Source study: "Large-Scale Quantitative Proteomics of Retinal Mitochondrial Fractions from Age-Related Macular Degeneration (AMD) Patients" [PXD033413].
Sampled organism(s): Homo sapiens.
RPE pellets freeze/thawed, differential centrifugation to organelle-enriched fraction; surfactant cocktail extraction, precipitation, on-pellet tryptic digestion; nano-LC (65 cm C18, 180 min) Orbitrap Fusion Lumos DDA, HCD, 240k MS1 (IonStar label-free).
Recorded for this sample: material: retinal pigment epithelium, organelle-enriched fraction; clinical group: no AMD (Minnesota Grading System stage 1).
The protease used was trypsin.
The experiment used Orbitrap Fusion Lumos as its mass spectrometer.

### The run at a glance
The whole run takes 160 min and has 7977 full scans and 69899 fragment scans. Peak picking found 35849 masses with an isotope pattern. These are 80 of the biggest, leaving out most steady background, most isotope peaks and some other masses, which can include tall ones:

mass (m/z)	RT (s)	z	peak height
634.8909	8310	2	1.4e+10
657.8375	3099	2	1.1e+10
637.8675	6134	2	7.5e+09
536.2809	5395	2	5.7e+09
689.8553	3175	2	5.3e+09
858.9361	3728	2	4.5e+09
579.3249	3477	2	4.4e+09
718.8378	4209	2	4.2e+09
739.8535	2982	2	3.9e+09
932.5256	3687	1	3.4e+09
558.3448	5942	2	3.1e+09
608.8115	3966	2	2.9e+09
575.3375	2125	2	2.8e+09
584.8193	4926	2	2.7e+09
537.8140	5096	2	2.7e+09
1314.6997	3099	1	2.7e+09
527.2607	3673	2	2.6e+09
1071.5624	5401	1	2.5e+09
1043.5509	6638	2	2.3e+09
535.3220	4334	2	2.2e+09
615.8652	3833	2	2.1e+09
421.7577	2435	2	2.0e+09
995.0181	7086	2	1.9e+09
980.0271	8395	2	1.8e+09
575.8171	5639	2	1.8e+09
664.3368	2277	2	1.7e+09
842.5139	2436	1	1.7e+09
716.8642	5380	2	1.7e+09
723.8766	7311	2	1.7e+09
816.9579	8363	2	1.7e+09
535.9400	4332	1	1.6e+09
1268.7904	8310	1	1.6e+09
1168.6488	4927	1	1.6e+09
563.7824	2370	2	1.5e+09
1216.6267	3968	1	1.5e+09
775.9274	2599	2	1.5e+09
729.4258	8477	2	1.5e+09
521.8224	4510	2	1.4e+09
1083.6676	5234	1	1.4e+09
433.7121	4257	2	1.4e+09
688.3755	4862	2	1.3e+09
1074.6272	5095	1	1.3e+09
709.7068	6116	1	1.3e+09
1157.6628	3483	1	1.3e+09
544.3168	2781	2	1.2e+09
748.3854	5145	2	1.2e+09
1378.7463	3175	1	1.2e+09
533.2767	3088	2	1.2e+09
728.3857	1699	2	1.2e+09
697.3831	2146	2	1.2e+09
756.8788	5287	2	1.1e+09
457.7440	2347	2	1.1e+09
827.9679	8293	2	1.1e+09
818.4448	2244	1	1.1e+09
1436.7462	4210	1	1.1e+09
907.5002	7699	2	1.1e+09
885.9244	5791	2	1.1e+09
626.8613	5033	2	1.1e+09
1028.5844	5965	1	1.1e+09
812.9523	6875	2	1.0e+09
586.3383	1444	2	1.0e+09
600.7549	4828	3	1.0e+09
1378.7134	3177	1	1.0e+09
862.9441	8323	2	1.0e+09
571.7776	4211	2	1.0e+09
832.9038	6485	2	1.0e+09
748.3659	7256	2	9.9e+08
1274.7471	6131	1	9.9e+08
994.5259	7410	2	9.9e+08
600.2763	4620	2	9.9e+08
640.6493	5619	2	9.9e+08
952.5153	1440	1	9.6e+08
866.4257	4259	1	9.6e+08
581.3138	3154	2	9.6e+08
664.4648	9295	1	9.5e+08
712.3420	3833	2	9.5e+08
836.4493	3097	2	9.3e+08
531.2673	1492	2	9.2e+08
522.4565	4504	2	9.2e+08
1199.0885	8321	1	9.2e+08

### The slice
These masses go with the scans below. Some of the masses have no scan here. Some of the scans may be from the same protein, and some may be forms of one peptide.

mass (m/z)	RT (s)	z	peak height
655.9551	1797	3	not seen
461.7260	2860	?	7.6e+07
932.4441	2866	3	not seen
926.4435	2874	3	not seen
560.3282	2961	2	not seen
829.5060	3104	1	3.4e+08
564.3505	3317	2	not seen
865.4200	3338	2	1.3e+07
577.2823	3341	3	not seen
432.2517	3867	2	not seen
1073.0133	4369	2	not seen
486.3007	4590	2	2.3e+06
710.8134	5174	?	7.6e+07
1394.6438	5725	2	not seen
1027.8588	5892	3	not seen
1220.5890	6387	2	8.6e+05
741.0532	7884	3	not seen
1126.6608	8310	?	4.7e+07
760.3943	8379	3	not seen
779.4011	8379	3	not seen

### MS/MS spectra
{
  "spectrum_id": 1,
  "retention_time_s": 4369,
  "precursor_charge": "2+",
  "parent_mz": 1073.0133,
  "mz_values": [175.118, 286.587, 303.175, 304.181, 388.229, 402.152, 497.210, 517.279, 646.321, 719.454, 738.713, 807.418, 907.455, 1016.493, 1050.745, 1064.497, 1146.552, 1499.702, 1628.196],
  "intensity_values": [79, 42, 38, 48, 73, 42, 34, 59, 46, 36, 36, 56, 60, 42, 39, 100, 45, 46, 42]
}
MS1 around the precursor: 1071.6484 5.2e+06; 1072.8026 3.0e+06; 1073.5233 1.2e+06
Assignment: AMEAEAAGLREQLEEEAAAR
Est. probability: 0.90
Protein: Myosin-14 (MYH14, Q7Z406)
Labelled peaks: [(175.118, "y1"), (388.229, "y4"), (517.279, "y5"), (646.321, "y6"), (1016.493, "y9"), (807.418, "y15^2"), (907.455, "y17^2"), (1499.702, "b14"), (1064.497, "precursor-17^2")]

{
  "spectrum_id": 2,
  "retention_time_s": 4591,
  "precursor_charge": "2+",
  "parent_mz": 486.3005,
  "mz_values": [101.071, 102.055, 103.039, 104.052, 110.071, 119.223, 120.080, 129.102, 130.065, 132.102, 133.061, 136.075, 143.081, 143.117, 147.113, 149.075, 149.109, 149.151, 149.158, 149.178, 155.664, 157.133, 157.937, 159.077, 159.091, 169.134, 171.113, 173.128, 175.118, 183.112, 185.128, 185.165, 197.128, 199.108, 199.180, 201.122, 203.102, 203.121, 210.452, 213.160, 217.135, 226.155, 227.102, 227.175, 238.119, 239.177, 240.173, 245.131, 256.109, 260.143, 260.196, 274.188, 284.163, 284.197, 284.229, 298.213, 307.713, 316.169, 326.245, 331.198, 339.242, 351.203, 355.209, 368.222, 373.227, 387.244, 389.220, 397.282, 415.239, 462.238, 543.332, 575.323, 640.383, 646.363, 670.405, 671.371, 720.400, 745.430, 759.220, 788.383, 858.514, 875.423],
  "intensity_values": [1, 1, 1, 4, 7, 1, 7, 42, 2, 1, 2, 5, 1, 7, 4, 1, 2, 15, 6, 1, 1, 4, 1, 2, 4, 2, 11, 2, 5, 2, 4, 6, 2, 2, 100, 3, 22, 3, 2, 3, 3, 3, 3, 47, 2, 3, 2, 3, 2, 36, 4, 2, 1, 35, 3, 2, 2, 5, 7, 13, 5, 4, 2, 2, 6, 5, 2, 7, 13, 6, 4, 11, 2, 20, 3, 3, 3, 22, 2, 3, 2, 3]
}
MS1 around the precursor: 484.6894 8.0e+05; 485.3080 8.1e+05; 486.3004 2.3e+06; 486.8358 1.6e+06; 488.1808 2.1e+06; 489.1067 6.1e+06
Assignment: LIVALMKPS
Est. probability: 0.99
Protein: Annexin A5 (ANXA5, P08758)
Labelled peaks: [(203.102, "y2"), (331.198, "y3"), (462.238, "y4"), (575.323, "y5"), (646.363, "y6"), (745.430, "y7"), (858.514, "y8"), (227.175, "b2"), (326.245, "b3"), (397.282, "b4"), (199.180, "a2"), (143.117, "int(VA-28)"), (157.133, "int(AL-28)"), (171.113, "int(VA)"), (185.128, "int(AL)"), (185.165, "int(IV-28)"), (213.160, "int(IV)"), (226.155, "int(KP)"), (245.131, "int(LM)"), (260.143, "int(MK)"), (284.197, "int(IVA)"), (316.169, "int(ALM)"), (373.227, "int(LMK)"), (415.239, "int(VALM)"), (104.052, "imm. M")]

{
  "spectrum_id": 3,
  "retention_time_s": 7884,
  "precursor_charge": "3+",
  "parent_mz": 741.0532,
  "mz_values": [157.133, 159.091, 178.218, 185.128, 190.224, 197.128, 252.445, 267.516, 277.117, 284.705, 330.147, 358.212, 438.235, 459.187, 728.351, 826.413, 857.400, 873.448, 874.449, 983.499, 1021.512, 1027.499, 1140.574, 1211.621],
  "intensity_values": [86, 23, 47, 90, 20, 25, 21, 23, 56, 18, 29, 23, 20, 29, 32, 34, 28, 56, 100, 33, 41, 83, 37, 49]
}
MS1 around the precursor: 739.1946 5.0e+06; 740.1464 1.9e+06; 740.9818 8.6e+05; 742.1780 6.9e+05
Assignment: ALAPTWEQLALGLEHS[Formyl]ETVK
Est. probability: 0.25
Not ruled out: ALAPTWEQLALGLEHSET[Formyl]VK, 0.10
These differ only in where the modification sits.
Protein: Thioredoxin domain-containing protein 5 (TXNDC5, Q8NBS9), if the peptide is right
Labelled peaks, assuming the first: [(728.351, "y6"), (857.400, "y7"), (1027.499, "y9"), (1140.574, "y10"), (1211.621, "y11"), (983.499, "y17^2"), (185.128, "b2"), (873.448, "b16^2"), (157.133, "a2"), (159.091, "imm. W")]

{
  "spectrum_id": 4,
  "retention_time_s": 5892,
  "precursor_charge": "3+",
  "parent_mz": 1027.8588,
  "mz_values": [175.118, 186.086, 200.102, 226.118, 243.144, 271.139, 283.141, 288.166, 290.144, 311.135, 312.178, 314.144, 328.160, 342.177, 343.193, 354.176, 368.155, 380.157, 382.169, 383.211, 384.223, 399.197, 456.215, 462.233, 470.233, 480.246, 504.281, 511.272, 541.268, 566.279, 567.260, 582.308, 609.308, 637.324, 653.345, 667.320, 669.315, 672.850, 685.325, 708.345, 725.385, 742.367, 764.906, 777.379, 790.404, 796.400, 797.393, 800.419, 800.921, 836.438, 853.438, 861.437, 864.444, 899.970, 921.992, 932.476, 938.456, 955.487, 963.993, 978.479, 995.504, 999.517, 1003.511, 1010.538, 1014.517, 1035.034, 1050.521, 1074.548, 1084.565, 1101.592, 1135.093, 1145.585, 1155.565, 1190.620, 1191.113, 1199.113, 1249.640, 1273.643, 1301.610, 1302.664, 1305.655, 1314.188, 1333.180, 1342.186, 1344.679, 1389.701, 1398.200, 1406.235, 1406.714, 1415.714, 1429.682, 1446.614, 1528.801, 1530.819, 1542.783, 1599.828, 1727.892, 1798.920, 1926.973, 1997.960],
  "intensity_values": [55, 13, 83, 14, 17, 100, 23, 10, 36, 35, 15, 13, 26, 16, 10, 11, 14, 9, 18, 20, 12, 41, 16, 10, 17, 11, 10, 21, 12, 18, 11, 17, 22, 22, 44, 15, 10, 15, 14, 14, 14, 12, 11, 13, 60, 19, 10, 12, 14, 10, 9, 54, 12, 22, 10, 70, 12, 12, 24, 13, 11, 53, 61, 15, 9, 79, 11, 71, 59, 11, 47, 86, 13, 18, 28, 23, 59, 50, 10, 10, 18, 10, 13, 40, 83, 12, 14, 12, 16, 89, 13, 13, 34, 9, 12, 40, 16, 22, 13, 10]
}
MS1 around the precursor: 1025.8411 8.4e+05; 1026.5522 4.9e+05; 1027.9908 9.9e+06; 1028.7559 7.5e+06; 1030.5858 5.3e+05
Assignment: GAAAQGQTQTVAAQAQALAAQAAAAAHAAQAHR
Est. probability: 0.99
Protein: Phosphatidylinositol 4-kinase type 2-alpha (PI4K2A, Q9BTU6)
Labelled peaks: [(175.118, "y1"), (312.178, "y2"), (383.211, "y3"), (511.272, "y4"), (582.308, "y5"), (653.345, "y6"), (790.404, "y7"), (861.437, "y8"), (932.476, "y9"), (1003.511, "y10"), (1074.548, "y11"), (1145.585, "y12"), (1273.643, "y13"), (637.324, "y13^2"), (1344.679, "y14"), (672.850, "y14^2"), (1415.714, "y15"), (1528.801, "y16"), (764.906, "y16^2"), (1599.828, "y17"), (800.419, "y17^2"), (1727.892, "y18"), (864.444, "y18^2"), (1798.920, "y19"), (899.970, "y19^2"), (1926.973, "y20"), (963.993, "y20^2"), (999.517, "y21^2"), (1035.034, "y22^2"), (1084.565, "y23^2"), (1135.093, "y24^2"), (1199.113, "y25^2"), (1249.640, "y26^2"), (1342.186, "y28^2"), (200.102, "b3"), (271.139, "b4"), (399.197, "b5"), (456.215, "b6"), (685.325, "b8"), (1155.565, "b13"), (283.141, "y5-17^2"), (955.487, "y20-17^2"), (1190.620, "y25-17^2"), (1333.180, "y28-18^2"), (382.169, "b5-17"), (667.320, "b8-18"), (243.144, "a4"), (186.086, "int(QG)"), (314.144, "int(QGQ)"), (328.160, "int(QAQ)"), (342.177, "int(AAAQ)"), (343.193, "int(TVAA)"), (384.223, "int(AQAL)"), (800.921, "y17^2 13C"), (1191.113, "y25-17^2 13C")]

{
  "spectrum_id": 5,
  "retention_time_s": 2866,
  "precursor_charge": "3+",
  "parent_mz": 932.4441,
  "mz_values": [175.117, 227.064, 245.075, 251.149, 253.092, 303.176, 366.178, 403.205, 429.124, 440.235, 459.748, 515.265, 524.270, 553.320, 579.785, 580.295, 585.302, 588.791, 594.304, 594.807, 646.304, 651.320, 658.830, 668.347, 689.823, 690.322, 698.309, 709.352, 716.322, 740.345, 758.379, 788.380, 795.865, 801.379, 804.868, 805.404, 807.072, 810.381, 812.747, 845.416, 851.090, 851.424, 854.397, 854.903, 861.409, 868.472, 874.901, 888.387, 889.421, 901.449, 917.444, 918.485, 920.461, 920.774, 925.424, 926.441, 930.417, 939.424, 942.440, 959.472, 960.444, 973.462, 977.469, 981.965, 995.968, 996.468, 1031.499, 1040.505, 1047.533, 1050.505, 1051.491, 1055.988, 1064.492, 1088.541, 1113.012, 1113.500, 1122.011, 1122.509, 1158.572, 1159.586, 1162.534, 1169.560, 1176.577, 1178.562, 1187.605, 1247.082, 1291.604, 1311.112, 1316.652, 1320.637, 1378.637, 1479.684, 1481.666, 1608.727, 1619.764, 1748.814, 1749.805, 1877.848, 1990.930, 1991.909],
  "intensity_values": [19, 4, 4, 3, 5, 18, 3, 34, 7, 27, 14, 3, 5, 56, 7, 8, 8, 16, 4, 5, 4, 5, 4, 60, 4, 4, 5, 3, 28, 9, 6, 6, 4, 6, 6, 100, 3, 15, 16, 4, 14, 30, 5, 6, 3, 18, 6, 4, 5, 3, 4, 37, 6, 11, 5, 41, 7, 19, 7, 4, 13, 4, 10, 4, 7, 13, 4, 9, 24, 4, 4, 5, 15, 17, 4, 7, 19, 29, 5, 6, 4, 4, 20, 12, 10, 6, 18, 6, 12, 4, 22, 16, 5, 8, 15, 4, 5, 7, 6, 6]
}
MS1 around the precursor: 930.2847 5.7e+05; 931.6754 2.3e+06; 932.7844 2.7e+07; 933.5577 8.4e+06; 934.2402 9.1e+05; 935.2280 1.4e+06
Assignment: EDDSIRPFKVETSDEEIHDLHQR
Est. probability: 0.99
Protein: Epoxide hydrolase 1 (EPHX1, P07099)
Labelled peaks: [(175.117, "y1"), (303.176, "y2"), (440.235, "y3"), (553.320, "y4"), (668.347, "y5"), (805.404, "y6"), (403.205, "y6^2"), (918.485, "y7"), (459.748, "y7^2"), (1047.533, "y8"), (524.270, "y8^2"), (1176.577, "y9"), (588.791, "y9^2"), (1291.604, "y10"), (646.304, "y10^2"), (1378.637, "y11"), (689.823, "y11^2"), (1479.684, "y12"), (740.345, "y12^2"), (1608.727, "y13"), (804.868, "y13^2"), (854.397, "y14^2"), (1040.505, "y17^2"), (812.747, "y20^3"), (851.090, "y21^3"), (245.075, "b2"), (716.322, "b6"), (960.444, "b8"), (1088.541, "b9"), (1187.605, "b10"), (594.304, "b10^2"), (1316.652, "b11"), (658.830, "b11^2"), (709.352, "b12^2"), (1619.764, "b14"), (810.381, "b14^2"), (1748.814, "b15"), (874.901, "b15^2"), (1877.848, "b16"), (939.424, "b16^2"), (1990.930, "b17"), (995.968, "b17^2"), (1064.492, "b18^2"), (1122.011, "b19^2"), (1178.562, "b20^2"), (1247.082, "b21^2"), (1311.112, "b22^2"), (651.320, "y5-17"), (788.380, "y6-17"), (515.265, "y8-18^2"), (1158.572, "y9-18"), (579.785, "y9-18^2"), (795.865, "y13-18^2"), (1031.499, "y17-18^2"), (227.064, "b2-18"), (429.124, "b4-18"), (698.309, "b6-18"), (942.440, "b8-18"), (585.302, "b10-18^2"), (801.379, "b14-18^2"), (930.417, "b16-18^2"), (1055.988, "b18-17^2"), (1113.012, "b19-18^2"), (1113.500, "b19-17^2"), (1169.560, "b20-18^2"), (926.441, "precursor-18^3"), (251.149, "int(IH)"), (253.092, "int(HD)"), (366.178, "int(IHD)"), (594.807, "b10^2 13C"), (690.322, "y11^2 13C"), (851.424, "y21^3 13C"), (854.903, "y14^2 13C"), (996.468, "b17^2 13C"), (1122.509, "b19^2 13C"), (1749.805, "b15 13C")]

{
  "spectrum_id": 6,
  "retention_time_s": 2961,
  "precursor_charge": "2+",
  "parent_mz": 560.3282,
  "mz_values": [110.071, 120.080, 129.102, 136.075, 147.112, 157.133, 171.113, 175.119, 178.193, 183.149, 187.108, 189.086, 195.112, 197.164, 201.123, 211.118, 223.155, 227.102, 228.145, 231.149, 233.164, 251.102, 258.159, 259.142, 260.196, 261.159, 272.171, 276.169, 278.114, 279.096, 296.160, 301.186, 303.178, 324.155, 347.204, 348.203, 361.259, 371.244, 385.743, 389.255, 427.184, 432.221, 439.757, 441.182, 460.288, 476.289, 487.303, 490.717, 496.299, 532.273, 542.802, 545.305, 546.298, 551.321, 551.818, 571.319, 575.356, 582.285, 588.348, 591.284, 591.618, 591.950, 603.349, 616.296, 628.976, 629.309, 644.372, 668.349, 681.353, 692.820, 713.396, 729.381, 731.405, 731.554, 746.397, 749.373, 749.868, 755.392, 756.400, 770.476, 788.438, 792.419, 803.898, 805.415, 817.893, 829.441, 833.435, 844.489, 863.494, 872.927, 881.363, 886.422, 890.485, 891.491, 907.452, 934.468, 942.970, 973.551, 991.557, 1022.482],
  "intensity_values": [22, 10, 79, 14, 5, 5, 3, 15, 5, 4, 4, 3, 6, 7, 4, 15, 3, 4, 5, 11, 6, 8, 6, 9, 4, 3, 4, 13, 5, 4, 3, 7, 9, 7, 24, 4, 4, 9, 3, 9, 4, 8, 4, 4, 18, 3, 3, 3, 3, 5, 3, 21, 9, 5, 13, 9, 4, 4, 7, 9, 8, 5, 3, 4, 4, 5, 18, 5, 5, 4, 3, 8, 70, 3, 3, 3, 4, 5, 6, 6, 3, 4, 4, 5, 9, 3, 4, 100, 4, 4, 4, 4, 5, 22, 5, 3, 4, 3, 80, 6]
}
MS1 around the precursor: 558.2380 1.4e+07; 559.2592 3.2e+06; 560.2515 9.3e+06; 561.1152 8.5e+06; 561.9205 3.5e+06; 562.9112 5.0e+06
Assignment: KFLSVLERQ
Est. probability: 0.99
Protein: Epoxide hydrolase 1 (EPHX1, P07099)
Labelled peaks: [(303.178, "y2"), (432.221, "y3"), (545.305, "y4"), (644.372, "y5"), (731.405, "y6"), (844.489, "y7"), (991.557, "y8"), (276.169, "b2"), (389.255, "b3"), (476.289, "b4"), (575.356, "b5"), (713.396, "y6-18"), (973.551, "y8-18"), (258.159, "b2-18"), (259.142, "b2-17"), (371.244, "b3-18"), (361.259, "a3"), (551.321, "precursor-18^2"), (551.818, "precursor-17^2"), (187.108, "int(SV)"), (201.123, "int(LS)"), (233.164, "int(FL-28)"), (261.159, "int(FL)"), (120.080, "imm. F")]

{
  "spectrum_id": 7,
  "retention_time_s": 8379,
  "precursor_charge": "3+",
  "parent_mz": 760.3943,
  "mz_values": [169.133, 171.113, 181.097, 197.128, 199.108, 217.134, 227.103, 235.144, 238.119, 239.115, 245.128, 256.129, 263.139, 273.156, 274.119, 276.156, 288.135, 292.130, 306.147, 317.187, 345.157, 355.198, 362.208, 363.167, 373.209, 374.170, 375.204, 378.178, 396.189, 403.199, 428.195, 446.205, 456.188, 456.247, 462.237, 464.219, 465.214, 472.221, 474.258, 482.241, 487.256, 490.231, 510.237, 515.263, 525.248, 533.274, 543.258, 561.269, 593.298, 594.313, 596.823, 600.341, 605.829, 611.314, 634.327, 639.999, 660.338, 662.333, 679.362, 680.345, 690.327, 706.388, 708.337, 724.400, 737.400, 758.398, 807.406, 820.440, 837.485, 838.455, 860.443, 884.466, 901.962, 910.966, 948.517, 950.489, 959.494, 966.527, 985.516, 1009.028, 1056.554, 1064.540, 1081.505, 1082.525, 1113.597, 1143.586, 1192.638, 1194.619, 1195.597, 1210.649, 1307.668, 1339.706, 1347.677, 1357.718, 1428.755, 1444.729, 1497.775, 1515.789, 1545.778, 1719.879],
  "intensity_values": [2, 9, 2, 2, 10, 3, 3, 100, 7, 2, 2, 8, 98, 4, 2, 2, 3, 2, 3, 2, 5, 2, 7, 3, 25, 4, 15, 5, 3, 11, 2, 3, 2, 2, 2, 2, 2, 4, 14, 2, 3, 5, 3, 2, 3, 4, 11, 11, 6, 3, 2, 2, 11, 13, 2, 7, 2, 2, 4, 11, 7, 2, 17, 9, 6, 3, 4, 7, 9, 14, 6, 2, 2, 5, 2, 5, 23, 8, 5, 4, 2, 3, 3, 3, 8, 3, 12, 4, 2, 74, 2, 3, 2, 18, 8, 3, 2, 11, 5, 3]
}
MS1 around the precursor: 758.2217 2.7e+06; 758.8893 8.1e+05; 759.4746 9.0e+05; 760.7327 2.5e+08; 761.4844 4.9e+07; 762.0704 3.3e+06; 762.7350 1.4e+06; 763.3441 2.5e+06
Assignment: VYVPTGFSAFPFELLHTPEK
Est. probability: 0.99
Protein: Epoxide hydrolase 1 (EPHX1, P07099)
Labelled peaks: [(276.156, "y2"), (373.209, "y3"), (474.258, "y4"), (611.314, "y5"), (724.400, "y6"), (837.485, "y7"), (966.527, "y8"), (1113.597, "y9"), (1210.649, "y10"), (605.829, "y10^2"), (1357.718, "y11"), (679.362, "y11^2"), (1428.755, "y12"), (1515.789, "y13"), (758.398, "y13^2"), (1719.879, "y15"), (860.443, "y15^2"), (910.966, "y16^2"), (959.494, "y17^2"), (639.999, "y17^3"), (1009.028, "y18^2"), (263.139, "b2"), (362.208, "b3"), (355.198, "y3-18"), (456.247, "y4-18"), (706.388, "y6-18"), (948.517, "y8-18"), (1192.638, "y10-18"), (596.823, "y10-18^2"), (1339.706, "y11-18"), (1497.775, "y13-18"), (901.962, "y16-18^2"), (950.489, "y17-18^2"), (245.128, "b2-18"), (235.144, "a2"), (169.133, "int(VP-28)"), (171.113, "int(PT-28)"), (181.097, "int(PT-18)"), (197.128, "int(VP)"), (199.108, "int(PT)"), (227.103, "int(PE)"), (238.119, "int(PTG-18)"), (239.115, "int(HT)"), (256.129, "int(PTG)"), (274.119, "int(GFS-18)"), (288.135, "int(TGF-18)"), (292.130, "int(GFS)"), (306.147, "int(TGF)"), (363.167, "int(GFSA)"), (374.170, "int(PFE)"), (403.199, "int(PTGF)"), (465.214, "int(HTPE)"), (487.256, "int(PFEL)"), (490.231, "int(PTGFS)"), (561.269, "int(PTGFSA)"), (600.341, "int(PFELL)"), (737.400, "int(PFELLH)")]

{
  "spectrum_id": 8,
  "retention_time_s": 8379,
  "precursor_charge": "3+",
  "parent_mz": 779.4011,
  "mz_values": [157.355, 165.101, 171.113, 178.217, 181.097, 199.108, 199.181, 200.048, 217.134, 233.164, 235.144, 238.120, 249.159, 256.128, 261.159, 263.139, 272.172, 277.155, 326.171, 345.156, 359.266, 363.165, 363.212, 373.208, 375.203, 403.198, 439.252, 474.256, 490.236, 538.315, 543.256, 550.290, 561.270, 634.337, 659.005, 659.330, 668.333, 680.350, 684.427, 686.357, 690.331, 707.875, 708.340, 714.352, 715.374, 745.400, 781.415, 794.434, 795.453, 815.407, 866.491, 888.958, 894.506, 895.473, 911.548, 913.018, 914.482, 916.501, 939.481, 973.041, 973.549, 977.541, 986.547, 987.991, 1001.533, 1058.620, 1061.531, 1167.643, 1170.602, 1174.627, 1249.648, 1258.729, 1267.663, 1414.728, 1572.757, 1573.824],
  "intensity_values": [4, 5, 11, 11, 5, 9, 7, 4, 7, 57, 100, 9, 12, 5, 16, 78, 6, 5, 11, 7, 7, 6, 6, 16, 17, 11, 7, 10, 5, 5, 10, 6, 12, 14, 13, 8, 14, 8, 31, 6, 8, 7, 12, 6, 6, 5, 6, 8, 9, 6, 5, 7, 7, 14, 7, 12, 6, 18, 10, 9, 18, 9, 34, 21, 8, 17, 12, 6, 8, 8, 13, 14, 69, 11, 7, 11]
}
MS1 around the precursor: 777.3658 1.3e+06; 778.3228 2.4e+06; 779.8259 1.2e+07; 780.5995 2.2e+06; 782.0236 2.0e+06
Relative to scan 7, the neutral mass is about 57.02 Da heavier. The peaks in common include scan 7's b2, y3 and y4. Moved by the same mass: scan 7's y5 to 668.333, y6 to 781.415, y7 to 894.506, y9 to 1170.602, y10 to 1267.663.
Assignment: VYVPTGFSAFPFELLH[Carbamidomethyl]TPEK
Est. probability: 0.90
Protein: Epoxide hydrolase 1 (EPHX1, P07099)
Labelled peaks: [(373.208, "y3"), (474.256, "y4"), (668.333, "y5"), (781.415, "y6"), (894.506, "y7"), (1170.602, "y9"), (1267.663, "y10"), (634.337, "y10^2"), (1414.728, "y11"), (707.875, "y11^2"), (888.958, "y15^2"), (939.481, "y16^2"), (987.991, "y17^2"), (659.005, "y17^3"), (263.139, "b2"), (1249.648, "y10-18"), (235.144, "a2"), (238.120, "int(PTG-18)"), (256.128, "int(PTG)"), (363.165, "int(GFSA)"), (403.198, "int(PTGF)"), (561.270, "int(PTGFSA)")]

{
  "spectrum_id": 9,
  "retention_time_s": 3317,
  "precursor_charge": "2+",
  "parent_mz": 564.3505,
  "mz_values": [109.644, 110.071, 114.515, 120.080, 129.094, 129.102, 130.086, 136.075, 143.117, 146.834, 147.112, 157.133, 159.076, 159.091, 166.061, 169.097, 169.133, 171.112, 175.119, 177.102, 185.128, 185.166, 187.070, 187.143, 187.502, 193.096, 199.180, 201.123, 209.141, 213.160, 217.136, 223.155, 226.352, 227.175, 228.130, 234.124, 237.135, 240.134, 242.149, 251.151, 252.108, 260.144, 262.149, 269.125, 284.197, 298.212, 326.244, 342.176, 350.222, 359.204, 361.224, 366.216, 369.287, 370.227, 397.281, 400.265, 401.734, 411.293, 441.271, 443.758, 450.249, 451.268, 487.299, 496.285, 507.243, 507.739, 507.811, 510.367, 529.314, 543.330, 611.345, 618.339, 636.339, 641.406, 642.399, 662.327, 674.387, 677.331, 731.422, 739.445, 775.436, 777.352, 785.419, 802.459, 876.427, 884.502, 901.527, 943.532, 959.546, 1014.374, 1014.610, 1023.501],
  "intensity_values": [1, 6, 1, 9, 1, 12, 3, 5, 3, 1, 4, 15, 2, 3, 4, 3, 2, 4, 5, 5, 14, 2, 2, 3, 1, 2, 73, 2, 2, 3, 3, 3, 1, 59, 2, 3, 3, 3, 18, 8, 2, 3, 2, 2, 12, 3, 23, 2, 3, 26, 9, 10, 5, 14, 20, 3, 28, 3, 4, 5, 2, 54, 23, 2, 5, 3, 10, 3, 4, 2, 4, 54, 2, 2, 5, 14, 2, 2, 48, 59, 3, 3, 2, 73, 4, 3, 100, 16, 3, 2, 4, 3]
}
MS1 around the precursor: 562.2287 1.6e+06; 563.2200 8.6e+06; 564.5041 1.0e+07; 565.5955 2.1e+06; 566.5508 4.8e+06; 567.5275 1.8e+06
Relative to scan 2, the neutral mass is about 156.10 Da heavier. The peaks in common include scan 2's b2, b3 and b4. Moved by the same mass: scan 2's y2 to 359.204 (y3 here), y3 to 487.299 (y4 here), y4 to 618.339 (y5 here), y5 to 731.422 (y6 here), y6 to 802.459 (y7 here).
Assignment: LIVALMKPSR
Est. probability: 0.99
Protein: Annexin A5 (ANXA5, P08758)
Labelled peaks: [(175.119, "y1"), (262.149, "y2"), (359.204, "y3"), (487.299, "y4"), (618.339, "y5"), (731.422, "y6"), (366.216, "y6^2"), (802.459, "y7"), (401.734, "y7^2"), (901.527, "y8"), (451.268, "y8^2"), (1014.610, "y9"), (507.811, "y9^2"), (227.175, "b2"), (326.244, "b3"), (397.281, "b4"), (510.367, "b5"), (641.406, "b6"), (342.176, "y3-17"), (884.502, "y8-17"), (199.180, "a2"), (369.287, "a4"), (143.117, "int(VA-28)"), (157.133, "int(AL-28)"), (171.112, "int(VA)"), (185.128, "int(AL)"), (185.166, "int(IV-28)"), (213.160, "int(IV)"), (260.144, "int(MK)"), (284.197, "int(IVA)")]

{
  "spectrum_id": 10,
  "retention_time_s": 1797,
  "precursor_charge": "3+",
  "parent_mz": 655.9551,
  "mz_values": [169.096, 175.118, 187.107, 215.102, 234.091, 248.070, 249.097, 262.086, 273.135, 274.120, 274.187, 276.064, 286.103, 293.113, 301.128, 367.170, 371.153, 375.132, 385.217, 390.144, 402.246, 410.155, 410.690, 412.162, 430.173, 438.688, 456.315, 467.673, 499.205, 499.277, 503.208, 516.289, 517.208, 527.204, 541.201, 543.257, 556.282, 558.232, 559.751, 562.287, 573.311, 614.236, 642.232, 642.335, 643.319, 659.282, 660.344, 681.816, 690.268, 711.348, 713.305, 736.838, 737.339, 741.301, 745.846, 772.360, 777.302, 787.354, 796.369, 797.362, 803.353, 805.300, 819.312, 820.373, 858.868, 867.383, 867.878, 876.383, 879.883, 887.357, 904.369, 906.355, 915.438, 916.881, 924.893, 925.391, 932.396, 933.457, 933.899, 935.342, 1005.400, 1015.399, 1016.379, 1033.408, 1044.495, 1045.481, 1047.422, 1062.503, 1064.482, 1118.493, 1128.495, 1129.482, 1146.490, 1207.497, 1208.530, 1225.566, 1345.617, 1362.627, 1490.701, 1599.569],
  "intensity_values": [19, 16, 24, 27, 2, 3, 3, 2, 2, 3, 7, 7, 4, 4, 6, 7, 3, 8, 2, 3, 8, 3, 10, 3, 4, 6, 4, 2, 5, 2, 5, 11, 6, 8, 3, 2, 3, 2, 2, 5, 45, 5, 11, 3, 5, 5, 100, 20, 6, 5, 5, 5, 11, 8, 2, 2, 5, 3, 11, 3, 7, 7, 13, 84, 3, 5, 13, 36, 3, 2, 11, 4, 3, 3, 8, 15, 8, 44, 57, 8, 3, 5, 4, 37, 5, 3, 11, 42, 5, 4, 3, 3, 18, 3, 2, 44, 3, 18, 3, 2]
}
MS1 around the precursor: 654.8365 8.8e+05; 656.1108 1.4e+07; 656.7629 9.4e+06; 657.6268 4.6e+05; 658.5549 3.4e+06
Assignment: VDC[Carbamidomethyl]TQHYELC[Carbamidomethyl]SGNQVR
Est. probability: 0.99
Protein: Thioredoxin domain-containing protein 5 (TXNDC5, Q8NBS9)
Labelled peaks: [(175.118, "y1"), (274.187, "y2"), (402.246, "y3"), (516.289, "y4"), (573.311, "y5"), (660.344, "y6"), (820.373, "y7"), (410.690, "y7^2"), (933.457, "y8"), (1062.503, "y9"), (1225.566, "y10"), (1362.627, "y11"), (681.816, "y11^2"), (745.846, "y12^2"), (796.369, "y13^2"), (876.383, "y14^2"), (933.899, "y15^2"), (215.102, "b2"), (375.132, "b3"), (741.301, "b6"), (371.153, "b6^2"), (904.369, "b7"), (1033.408, "b8"), (517.208, "b8^2"), (1146.490, "b9"), (385.217, "y3-17"), (556.282, "y5-17"), (642.335, "y6-18"), (643.319, "y6-17"), (803.353, "y7-17"), (915.438, "y8-18"), (1044.495, "y9-18"), (1045.481, "y9-17"), (1208.530, "y10-17"), (736.838, "y12-18^2"), (737.339, "y12-17^2"), (787.354, "y13-18^2"), (867.383, "y14-18^2"), (867.878, "y14-17^2"), (924.893, "y15-18^2"), (925.391, "y15-17^2"), (1015.399, "b8-18"), (1016.379, "b8-17"), (187.107, "a2"), (713.305, "a6"), (1118.493, "a9"), (234.091, "int(C[Carbamidomethyl]T-28)"), (248.070, "int(C[Carbamidomethyl]S)"), (262.086, "int(C[Carbamidomethyl]T)"), (273.135, "int(HY-28)"), (274.120, "int(LC[Carbamidomethyl])"), (276.064, "int(DC[Carbamidomethyl])"), (293.113, "int(YE)"), (301.128, "int(HY)"), (367.170, "int(TQH)"), (390.144, "int(C[Carbamidomethyl]TQ)"), (412.162, "int(HYE-18)"), (430.173, "int(HYE)"), (527.204, "int(C[Carbamidomethyl]TQH)"), (543.257, "int(HYEL)"), (558.232, "int(QHYE)")]

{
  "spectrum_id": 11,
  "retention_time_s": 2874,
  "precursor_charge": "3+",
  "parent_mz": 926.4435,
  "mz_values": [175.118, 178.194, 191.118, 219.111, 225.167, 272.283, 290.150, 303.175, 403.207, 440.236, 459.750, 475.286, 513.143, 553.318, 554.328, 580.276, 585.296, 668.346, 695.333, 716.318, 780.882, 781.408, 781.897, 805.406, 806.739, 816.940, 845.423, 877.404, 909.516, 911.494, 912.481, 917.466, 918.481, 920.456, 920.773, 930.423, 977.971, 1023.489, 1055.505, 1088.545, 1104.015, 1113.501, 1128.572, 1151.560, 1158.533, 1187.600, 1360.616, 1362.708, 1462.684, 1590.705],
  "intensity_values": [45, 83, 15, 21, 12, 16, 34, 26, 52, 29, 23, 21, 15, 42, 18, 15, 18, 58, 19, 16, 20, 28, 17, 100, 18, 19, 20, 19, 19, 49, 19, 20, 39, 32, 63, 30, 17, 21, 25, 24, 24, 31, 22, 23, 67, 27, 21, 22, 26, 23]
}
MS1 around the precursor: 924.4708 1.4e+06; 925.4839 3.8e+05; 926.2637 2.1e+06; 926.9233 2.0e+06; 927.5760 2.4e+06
Assignment: EDDSIRPFKVETSD[Dehydrated]EEIHDLHQR
Est. probability: 0.45
Not ruled out: EDDSIRPFKVETS[Dehydrated]DEEIHDLHQR, 0.15; EDDSIRPFKVETSDE[Dehydrated]EIHDLHQR, 0.10; EDDSIRPFKVETSDEE[Dehydrated]IHDLHQR, 0.10
These differ only in where the modification sits.
Protein: Epoxide hydrolase 1 (EPHX1, P07099), if the peptide is right
Labelled peaks, assuming the first: [(175.118, "y1"), (303.175, "y2"), (440.236, "y3"), (553.318, "y4"), (668.346, "y5"), (805.406, "y6"), (403.207, "y6^2"), (918.481, "y7"), (459.750, "y7^2"), (1360.616, "y11"), (1590.705, "y13"), (806.739, "y20^3"), (716.318, "b6"), (1088.545, "b9"), (1187.600, "b10"), (930.423, "b16^2"), (1055.505, "b18^2"), (580.276, "y9-17^2"), (585.296, "b10-18^2"), (1104.015, "b19-18^2"), (920.773, "precursor-17^3")]

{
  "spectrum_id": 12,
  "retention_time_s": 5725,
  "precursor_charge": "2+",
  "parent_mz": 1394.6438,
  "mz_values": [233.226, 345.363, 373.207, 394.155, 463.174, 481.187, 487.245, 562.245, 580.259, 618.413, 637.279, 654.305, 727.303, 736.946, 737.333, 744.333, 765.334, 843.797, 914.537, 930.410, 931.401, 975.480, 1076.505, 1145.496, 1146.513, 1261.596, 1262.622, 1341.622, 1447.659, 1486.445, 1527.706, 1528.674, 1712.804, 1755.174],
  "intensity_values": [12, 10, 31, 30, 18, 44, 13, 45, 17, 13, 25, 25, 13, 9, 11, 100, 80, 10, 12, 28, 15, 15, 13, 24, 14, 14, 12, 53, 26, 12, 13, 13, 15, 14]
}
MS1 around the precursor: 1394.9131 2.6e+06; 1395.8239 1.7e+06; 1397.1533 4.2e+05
Assignment: C[Pyro-carbamidomethyl]LHSVGQPLTGQGEPVSQWPC[Carbamidomethyl]NPEK
Est. probability: 0.70
Protein: Phosphoenolpyruvate carboxykinase [GTP], mitochondrial (PCK2, Q16822), if the peptide is right
Labelled peaks: [(373.207, "y3"), (487.245, "y4"), (744.333, "y6"), (930.410, "y7"), (1145.496, "y9"), (1341.622, "y11"), (1527.706, "y13"), (394.155, "b3"), (481.187, "b4"), (580.259, "b5"), (637.279, "b6"), (765.334, "b7"), (975.480, "b9"), (1076.505, "b10"), (1261.596, "b12"), (1447.659, "b14"), (727.303, "y6-17"), (463.174, "b4-18"), (562.245, "b5-18"), (1712.804, "b17-18"), (737.333, "a7")]

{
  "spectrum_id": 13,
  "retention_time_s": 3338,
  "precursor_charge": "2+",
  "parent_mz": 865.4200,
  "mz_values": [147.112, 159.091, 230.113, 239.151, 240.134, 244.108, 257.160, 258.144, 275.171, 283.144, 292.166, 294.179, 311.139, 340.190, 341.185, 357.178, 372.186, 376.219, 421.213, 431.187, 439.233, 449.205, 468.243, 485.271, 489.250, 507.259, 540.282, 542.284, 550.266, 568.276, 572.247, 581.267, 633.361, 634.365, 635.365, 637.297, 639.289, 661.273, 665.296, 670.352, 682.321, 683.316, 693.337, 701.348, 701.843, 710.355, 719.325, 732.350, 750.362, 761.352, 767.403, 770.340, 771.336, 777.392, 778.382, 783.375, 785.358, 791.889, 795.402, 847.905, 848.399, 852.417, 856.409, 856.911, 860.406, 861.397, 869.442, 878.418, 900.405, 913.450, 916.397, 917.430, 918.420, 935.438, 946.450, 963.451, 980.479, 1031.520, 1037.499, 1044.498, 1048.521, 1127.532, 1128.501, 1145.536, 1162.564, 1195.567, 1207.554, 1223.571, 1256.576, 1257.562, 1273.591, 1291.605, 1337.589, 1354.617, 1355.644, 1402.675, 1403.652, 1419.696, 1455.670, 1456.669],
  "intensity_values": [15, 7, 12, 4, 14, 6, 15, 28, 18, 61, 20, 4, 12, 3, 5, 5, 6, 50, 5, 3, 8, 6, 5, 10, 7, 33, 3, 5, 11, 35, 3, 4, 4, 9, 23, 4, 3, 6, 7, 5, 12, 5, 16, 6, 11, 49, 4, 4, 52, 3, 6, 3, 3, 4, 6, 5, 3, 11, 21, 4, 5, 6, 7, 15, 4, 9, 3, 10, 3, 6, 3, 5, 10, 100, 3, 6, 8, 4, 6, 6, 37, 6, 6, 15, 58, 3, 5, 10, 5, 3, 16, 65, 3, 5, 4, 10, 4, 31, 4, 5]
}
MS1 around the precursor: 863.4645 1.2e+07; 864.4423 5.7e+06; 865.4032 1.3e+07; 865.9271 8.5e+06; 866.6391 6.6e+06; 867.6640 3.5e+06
Assignment: FYKENLGQGWMTQK
Est. probability: 0.99
Protein: Epoxide hydrolase 1 (EPHX1, P07099)
Labelled peaks: [(147.112, "y1"), (275.171, "y2"), (376.219, "y3"), (507.259, "y4"), (693.337, "y5"), (750.362, "y6"), (878.418, "y7"), (935.438, "y8"), (1048.521, "y9"), (1162.564, "y10"), (1291.605, "y11"), (1419.696, "y12"), (710.355, "y12^2"), (791.889, "y13^2"), (311.139, "b2"), (439.233, "b3"), (568.276, "b4"), (682.321, "b5"), (795.402, "b6"), (852.417, "b7"), (980.479, "b8"), (1037.499, "b9"), (1223.571, "b10"), (1354.617, "b11"), (1455.670, "b12"), (257.160, "y2-18"), (258.144, "y2-17"), (489.250, "y4-18"), (732.350, "y6-18"), (860.406, "y7-18"), (861.397, "y7-17"), (917.430, "y8-18"), (918.420, "y8-17"), (1145.536, "y10-17"), (1273.591, "y11-18"), (637.297, "y11-18^2"), (1402.675, "y12-17"), (701.348, "y12-18^2"), (701.843, "y12-17^2"), (550.266, "b4-18"), (665.296, "b5-17"), (777.392, "b6-18"), (778.382, "b6-17"), (963.451, "b8-17"), (1337.589, "b11-17"), (283.144, "a2"), (540.282, "a4"), (767.403, "a6"), (856.409, "precursor-18^2"), (856.911, "precursor-17^2"), (230.113, "int(TQ)"), (244.108, "int(GW)"), (292.166, "int(YK)"), (357.178, "int(ENL)"), (372.186, "int(KEN)"), (485.271, "int(KENL)"), (159.091, "imm. W"), (1456.669, "b12 13C")]

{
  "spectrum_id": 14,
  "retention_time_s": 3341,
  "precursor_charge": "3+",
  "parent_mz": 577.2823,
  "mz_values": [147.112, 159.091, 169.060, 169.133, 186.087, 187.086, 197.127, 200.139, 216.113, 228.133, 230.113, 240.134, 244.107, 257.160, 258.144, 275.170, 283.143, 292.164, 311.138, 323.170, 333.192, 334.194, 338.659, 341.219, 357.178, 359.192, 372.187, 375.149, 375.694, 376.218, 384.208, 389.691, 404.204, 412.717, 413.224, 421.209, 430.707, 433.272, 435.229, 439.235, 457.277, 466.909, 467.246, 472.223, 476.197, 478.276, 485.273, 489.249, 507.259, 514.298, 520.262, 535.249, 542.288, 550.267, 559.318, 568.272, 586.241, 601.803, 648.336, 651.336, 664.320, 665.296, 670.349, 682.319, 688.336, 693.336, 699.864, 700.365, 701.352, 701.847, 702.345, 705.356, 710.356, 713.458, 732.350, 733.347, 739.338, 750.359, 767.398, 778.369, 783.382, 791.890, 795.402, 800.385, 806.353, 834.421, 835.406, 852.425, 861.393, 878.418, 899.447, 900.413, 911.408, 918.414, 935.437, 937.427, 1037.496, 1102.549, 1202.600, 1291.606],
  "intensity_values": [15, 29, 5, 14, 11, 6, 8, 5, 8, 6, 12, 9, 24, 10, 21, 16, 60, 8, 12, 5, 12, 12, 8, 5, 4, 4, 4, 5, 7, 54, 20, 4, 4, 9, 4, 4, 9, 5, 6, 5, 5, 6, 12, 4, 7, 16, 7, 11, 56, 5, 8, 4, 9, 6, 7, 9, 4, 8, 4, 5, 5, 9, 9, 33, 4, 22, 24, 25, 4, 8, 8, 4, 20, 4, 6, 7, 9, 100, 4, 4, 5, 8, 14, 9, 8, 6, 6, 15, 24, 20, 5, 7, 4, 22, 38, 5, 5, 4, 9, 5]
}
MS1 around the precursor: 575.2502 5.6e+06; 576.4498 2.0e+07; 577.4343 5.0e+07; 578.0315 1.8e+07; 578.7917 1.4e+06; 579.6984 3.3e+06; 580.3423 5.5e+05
The same neutral mass as scan 13, in a different charge state and at about the same time. The peaks in common include that scan's y4, y5, y6, y7, y8, y11, y12^2 and y13^2.
Assignment: FYKENLGQGWMTQK
Est. probability: 0.99
Protein: Epoxide hydrolase 1 (EPHX1, P07099)
Labelled peaks: [(147.112, "y1"), (275.170, "y2"), (376.218, "y3"), (507.259, "y4"), (693.336, "y5"), (750.359, "y6"), (878.418, "y7"), (935.437, "y8"), (1291.606, "y11"), (710.356, "y12^2"), (791.890, "y13^2"), (311.138, "b2"), (439.235, "b3"), (568.272, "b4"), (682.319, "b5"), (795.402, "b6"), (852.425, "b7"), (1037.496, "b9"), (257.160, "y2-18"), (258.144, "y2-17"), (359.192, "y3-17"), (489.249, "y4-18"), (338.659, "y5-17^2"), (732.350, "y6-18"), (861.393, "y7-17"), (430.707, "y7-18^2"), (918.414, "y8-17"), (701.352, "y12-18^2"), (701.847, "y12-17^2"), (783.382, "y13-17^2"), (550.267, "b4-18"), (665.296, "b5-17"), (778.369, "b6-17"), (389.691, "b6-17^2"), (834.421, "b7-18"), (835.406, "b7-17"), (283.143, "a2"), (186.087, "int(GQ)"), (200.139, "int(NL-28)"), (216.113, "int(GW-28)"), (228.133, "int(NL)"), (230.113, "int(TQ)"), (244.107, "int(GW)"), (292.164, "int(YK)"), (357.178, "int(ENL)"), (372.187, "int(KEN)"), (375.149, "int(GWM)"), (421.209, "int(YKE)"), (476.197, "int(GWMT)"), (485.273, "int(KENL)"), (535.249, "int(YKEN)"), (159.091, "imm. W"), (702.345, "y12-17^2 13C")]

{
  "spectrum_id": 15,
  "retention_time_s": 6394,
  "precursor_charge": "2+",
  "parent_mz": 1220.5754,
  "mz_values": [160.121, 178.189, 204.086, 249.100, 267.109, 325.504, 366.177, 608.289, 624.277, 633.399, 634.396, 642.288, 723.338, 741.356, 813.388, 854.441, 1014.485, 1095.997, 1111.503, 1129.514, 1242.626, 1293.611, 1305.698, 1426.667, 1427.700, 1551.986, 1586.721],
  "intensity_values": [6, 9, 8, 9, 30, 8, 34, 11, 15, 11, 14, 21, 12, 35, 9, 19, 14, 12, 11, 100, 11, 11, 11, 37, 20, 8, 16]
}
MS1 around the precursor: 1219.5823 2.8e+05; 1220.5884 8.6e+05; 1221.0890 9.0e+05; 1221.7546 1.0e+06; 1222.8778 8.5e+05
Assignment: EHVFEVIC[Carbamidomethyl]PSIPGYGFSEASSK
Est. probability: 0.90
Protein: Epoxide hydrolase 1 (EPHX1, P07099)
Labelled peaks: [(608.289, "y6"), (1129.514, "y11"), (1586.721, "y15"), (267.109, "b2"), (366.177, "b3"), (642.288, "b5"), (741.356, "b6"), (854.441, "b7"), (249.100, "b2-18"), (624.277, "b5-18"), (723.338, "b6-18")]

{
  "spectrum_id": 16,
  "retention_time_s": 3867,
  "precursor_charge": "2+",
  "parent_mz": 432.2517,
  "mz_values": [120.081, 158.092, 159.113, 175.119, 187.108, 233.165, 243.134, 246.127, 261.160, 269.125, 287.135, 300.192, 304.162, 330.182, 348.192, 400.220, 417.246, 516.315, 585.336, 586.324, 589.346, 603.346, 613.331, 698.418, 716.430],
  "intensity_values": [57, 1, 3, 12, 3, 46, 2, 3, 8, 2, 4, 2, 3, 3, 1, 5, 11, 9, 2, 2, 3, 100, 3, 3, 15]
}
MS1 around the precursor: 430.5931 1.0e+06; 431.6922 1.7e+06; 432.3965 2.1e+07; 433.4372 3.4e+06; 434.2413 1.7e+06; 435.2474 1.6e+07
Assignment: FLSVLER
Est. probability: 0.99
Protein: Epoxide hydrolase 1 (EPHX1, P07099)
Labelled peaks: [(175.119, "y1"), (304.162, "y2"), (417.246, "y3"), (516.315, "y4"), (603.346, "y5"), (716.430, "y6"), (261.160, "b2"), (348.192, "b3"), (158.092, "y1-17"), (287.135, "y2-17"), (400.220, "y3-17"), (585.336, "y5-18"), (586.324, "y5-17"), (698.418, "y6-18"), (330.182, "b3-18"), (233.165, "a2"), (159.113, "int(SV-28)"), (187.108, "int(SV)"), (243.134, "int(LE)"), (300.192, "int(LSV)"), (120.081, "imm. F")]

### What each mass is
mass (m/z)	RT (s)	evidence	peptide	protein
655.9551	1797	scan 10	VDC[Carbamidomethyl]TQHYELC[Carbamidomethyl]SGNQVR	TXNDC5
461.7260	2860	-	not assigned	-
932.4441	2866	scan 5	EDDSIRPFKVETSDEEIHDLHQR	EPHX1
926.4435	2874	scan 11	EDDSIRPFKVETSD[Dehydrated]EEIHDLHQR (only a guess)	EPHX1, if the peptide is right
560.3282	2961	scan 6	KFLSVLERQ	EPHX1
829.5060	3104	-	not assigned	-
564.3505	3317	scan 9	LIVALMKPSR	ANXA5
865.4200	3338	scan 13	FYKENLGQGWMTQK	EPHX1
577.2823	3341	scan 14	FYKENLGQGWMTQK	EPHX1
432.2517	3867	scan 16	FLSVLER	EPHX1
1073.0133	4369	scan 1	AMEAEAAGLREQLEEEAAAR	MYH14
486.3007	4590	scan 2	LIVALMKPS	ANXA5
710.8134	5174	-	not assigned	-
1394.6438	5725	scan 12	C[Pyro-carbamidomethyl]LHSVGQPLTGQGEPVSQWPC[Carbamidomethyl]NPEK (uncertain)	PCK2, if the peptide is right
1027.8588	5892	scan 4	GAAAQGQTQTVAAQAQALAAQAAAAAHAAQAHR	PI4K2A
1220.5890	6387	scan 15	EHVFEVIC[Carbamidomethyl]PSIPGYGFSEASSK	EPHX1
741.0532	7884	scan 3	ALAPTWEQLALGLEHS[Formyl]ETVK (only a guess)	TXNDC5, if the peptide is right
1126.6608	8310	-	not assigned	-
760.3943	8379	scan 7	VYVPTGFSAFPFELLHTPEK	EPHX1
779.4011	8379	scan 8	VYVPTGFSAFPFELLH[Carbamidomethyl]TPEK	EPHX1

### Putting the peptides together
- Scans 2 and 9: 2 peptides of Annexin A5 (ANXA5, P08758). These scans cover residues 80-89 of its 320 residues.
- Scans 5, 6, 7, 8, 13, 14, 15 and 16: 6 peptides of Epoxide hydrolase 1 (EPHX1, P07099). These scans cover residues 44-66, 175-196, 373-386, 392-411 and 447-455 of its 455 residues. Scan 11 may belong here too.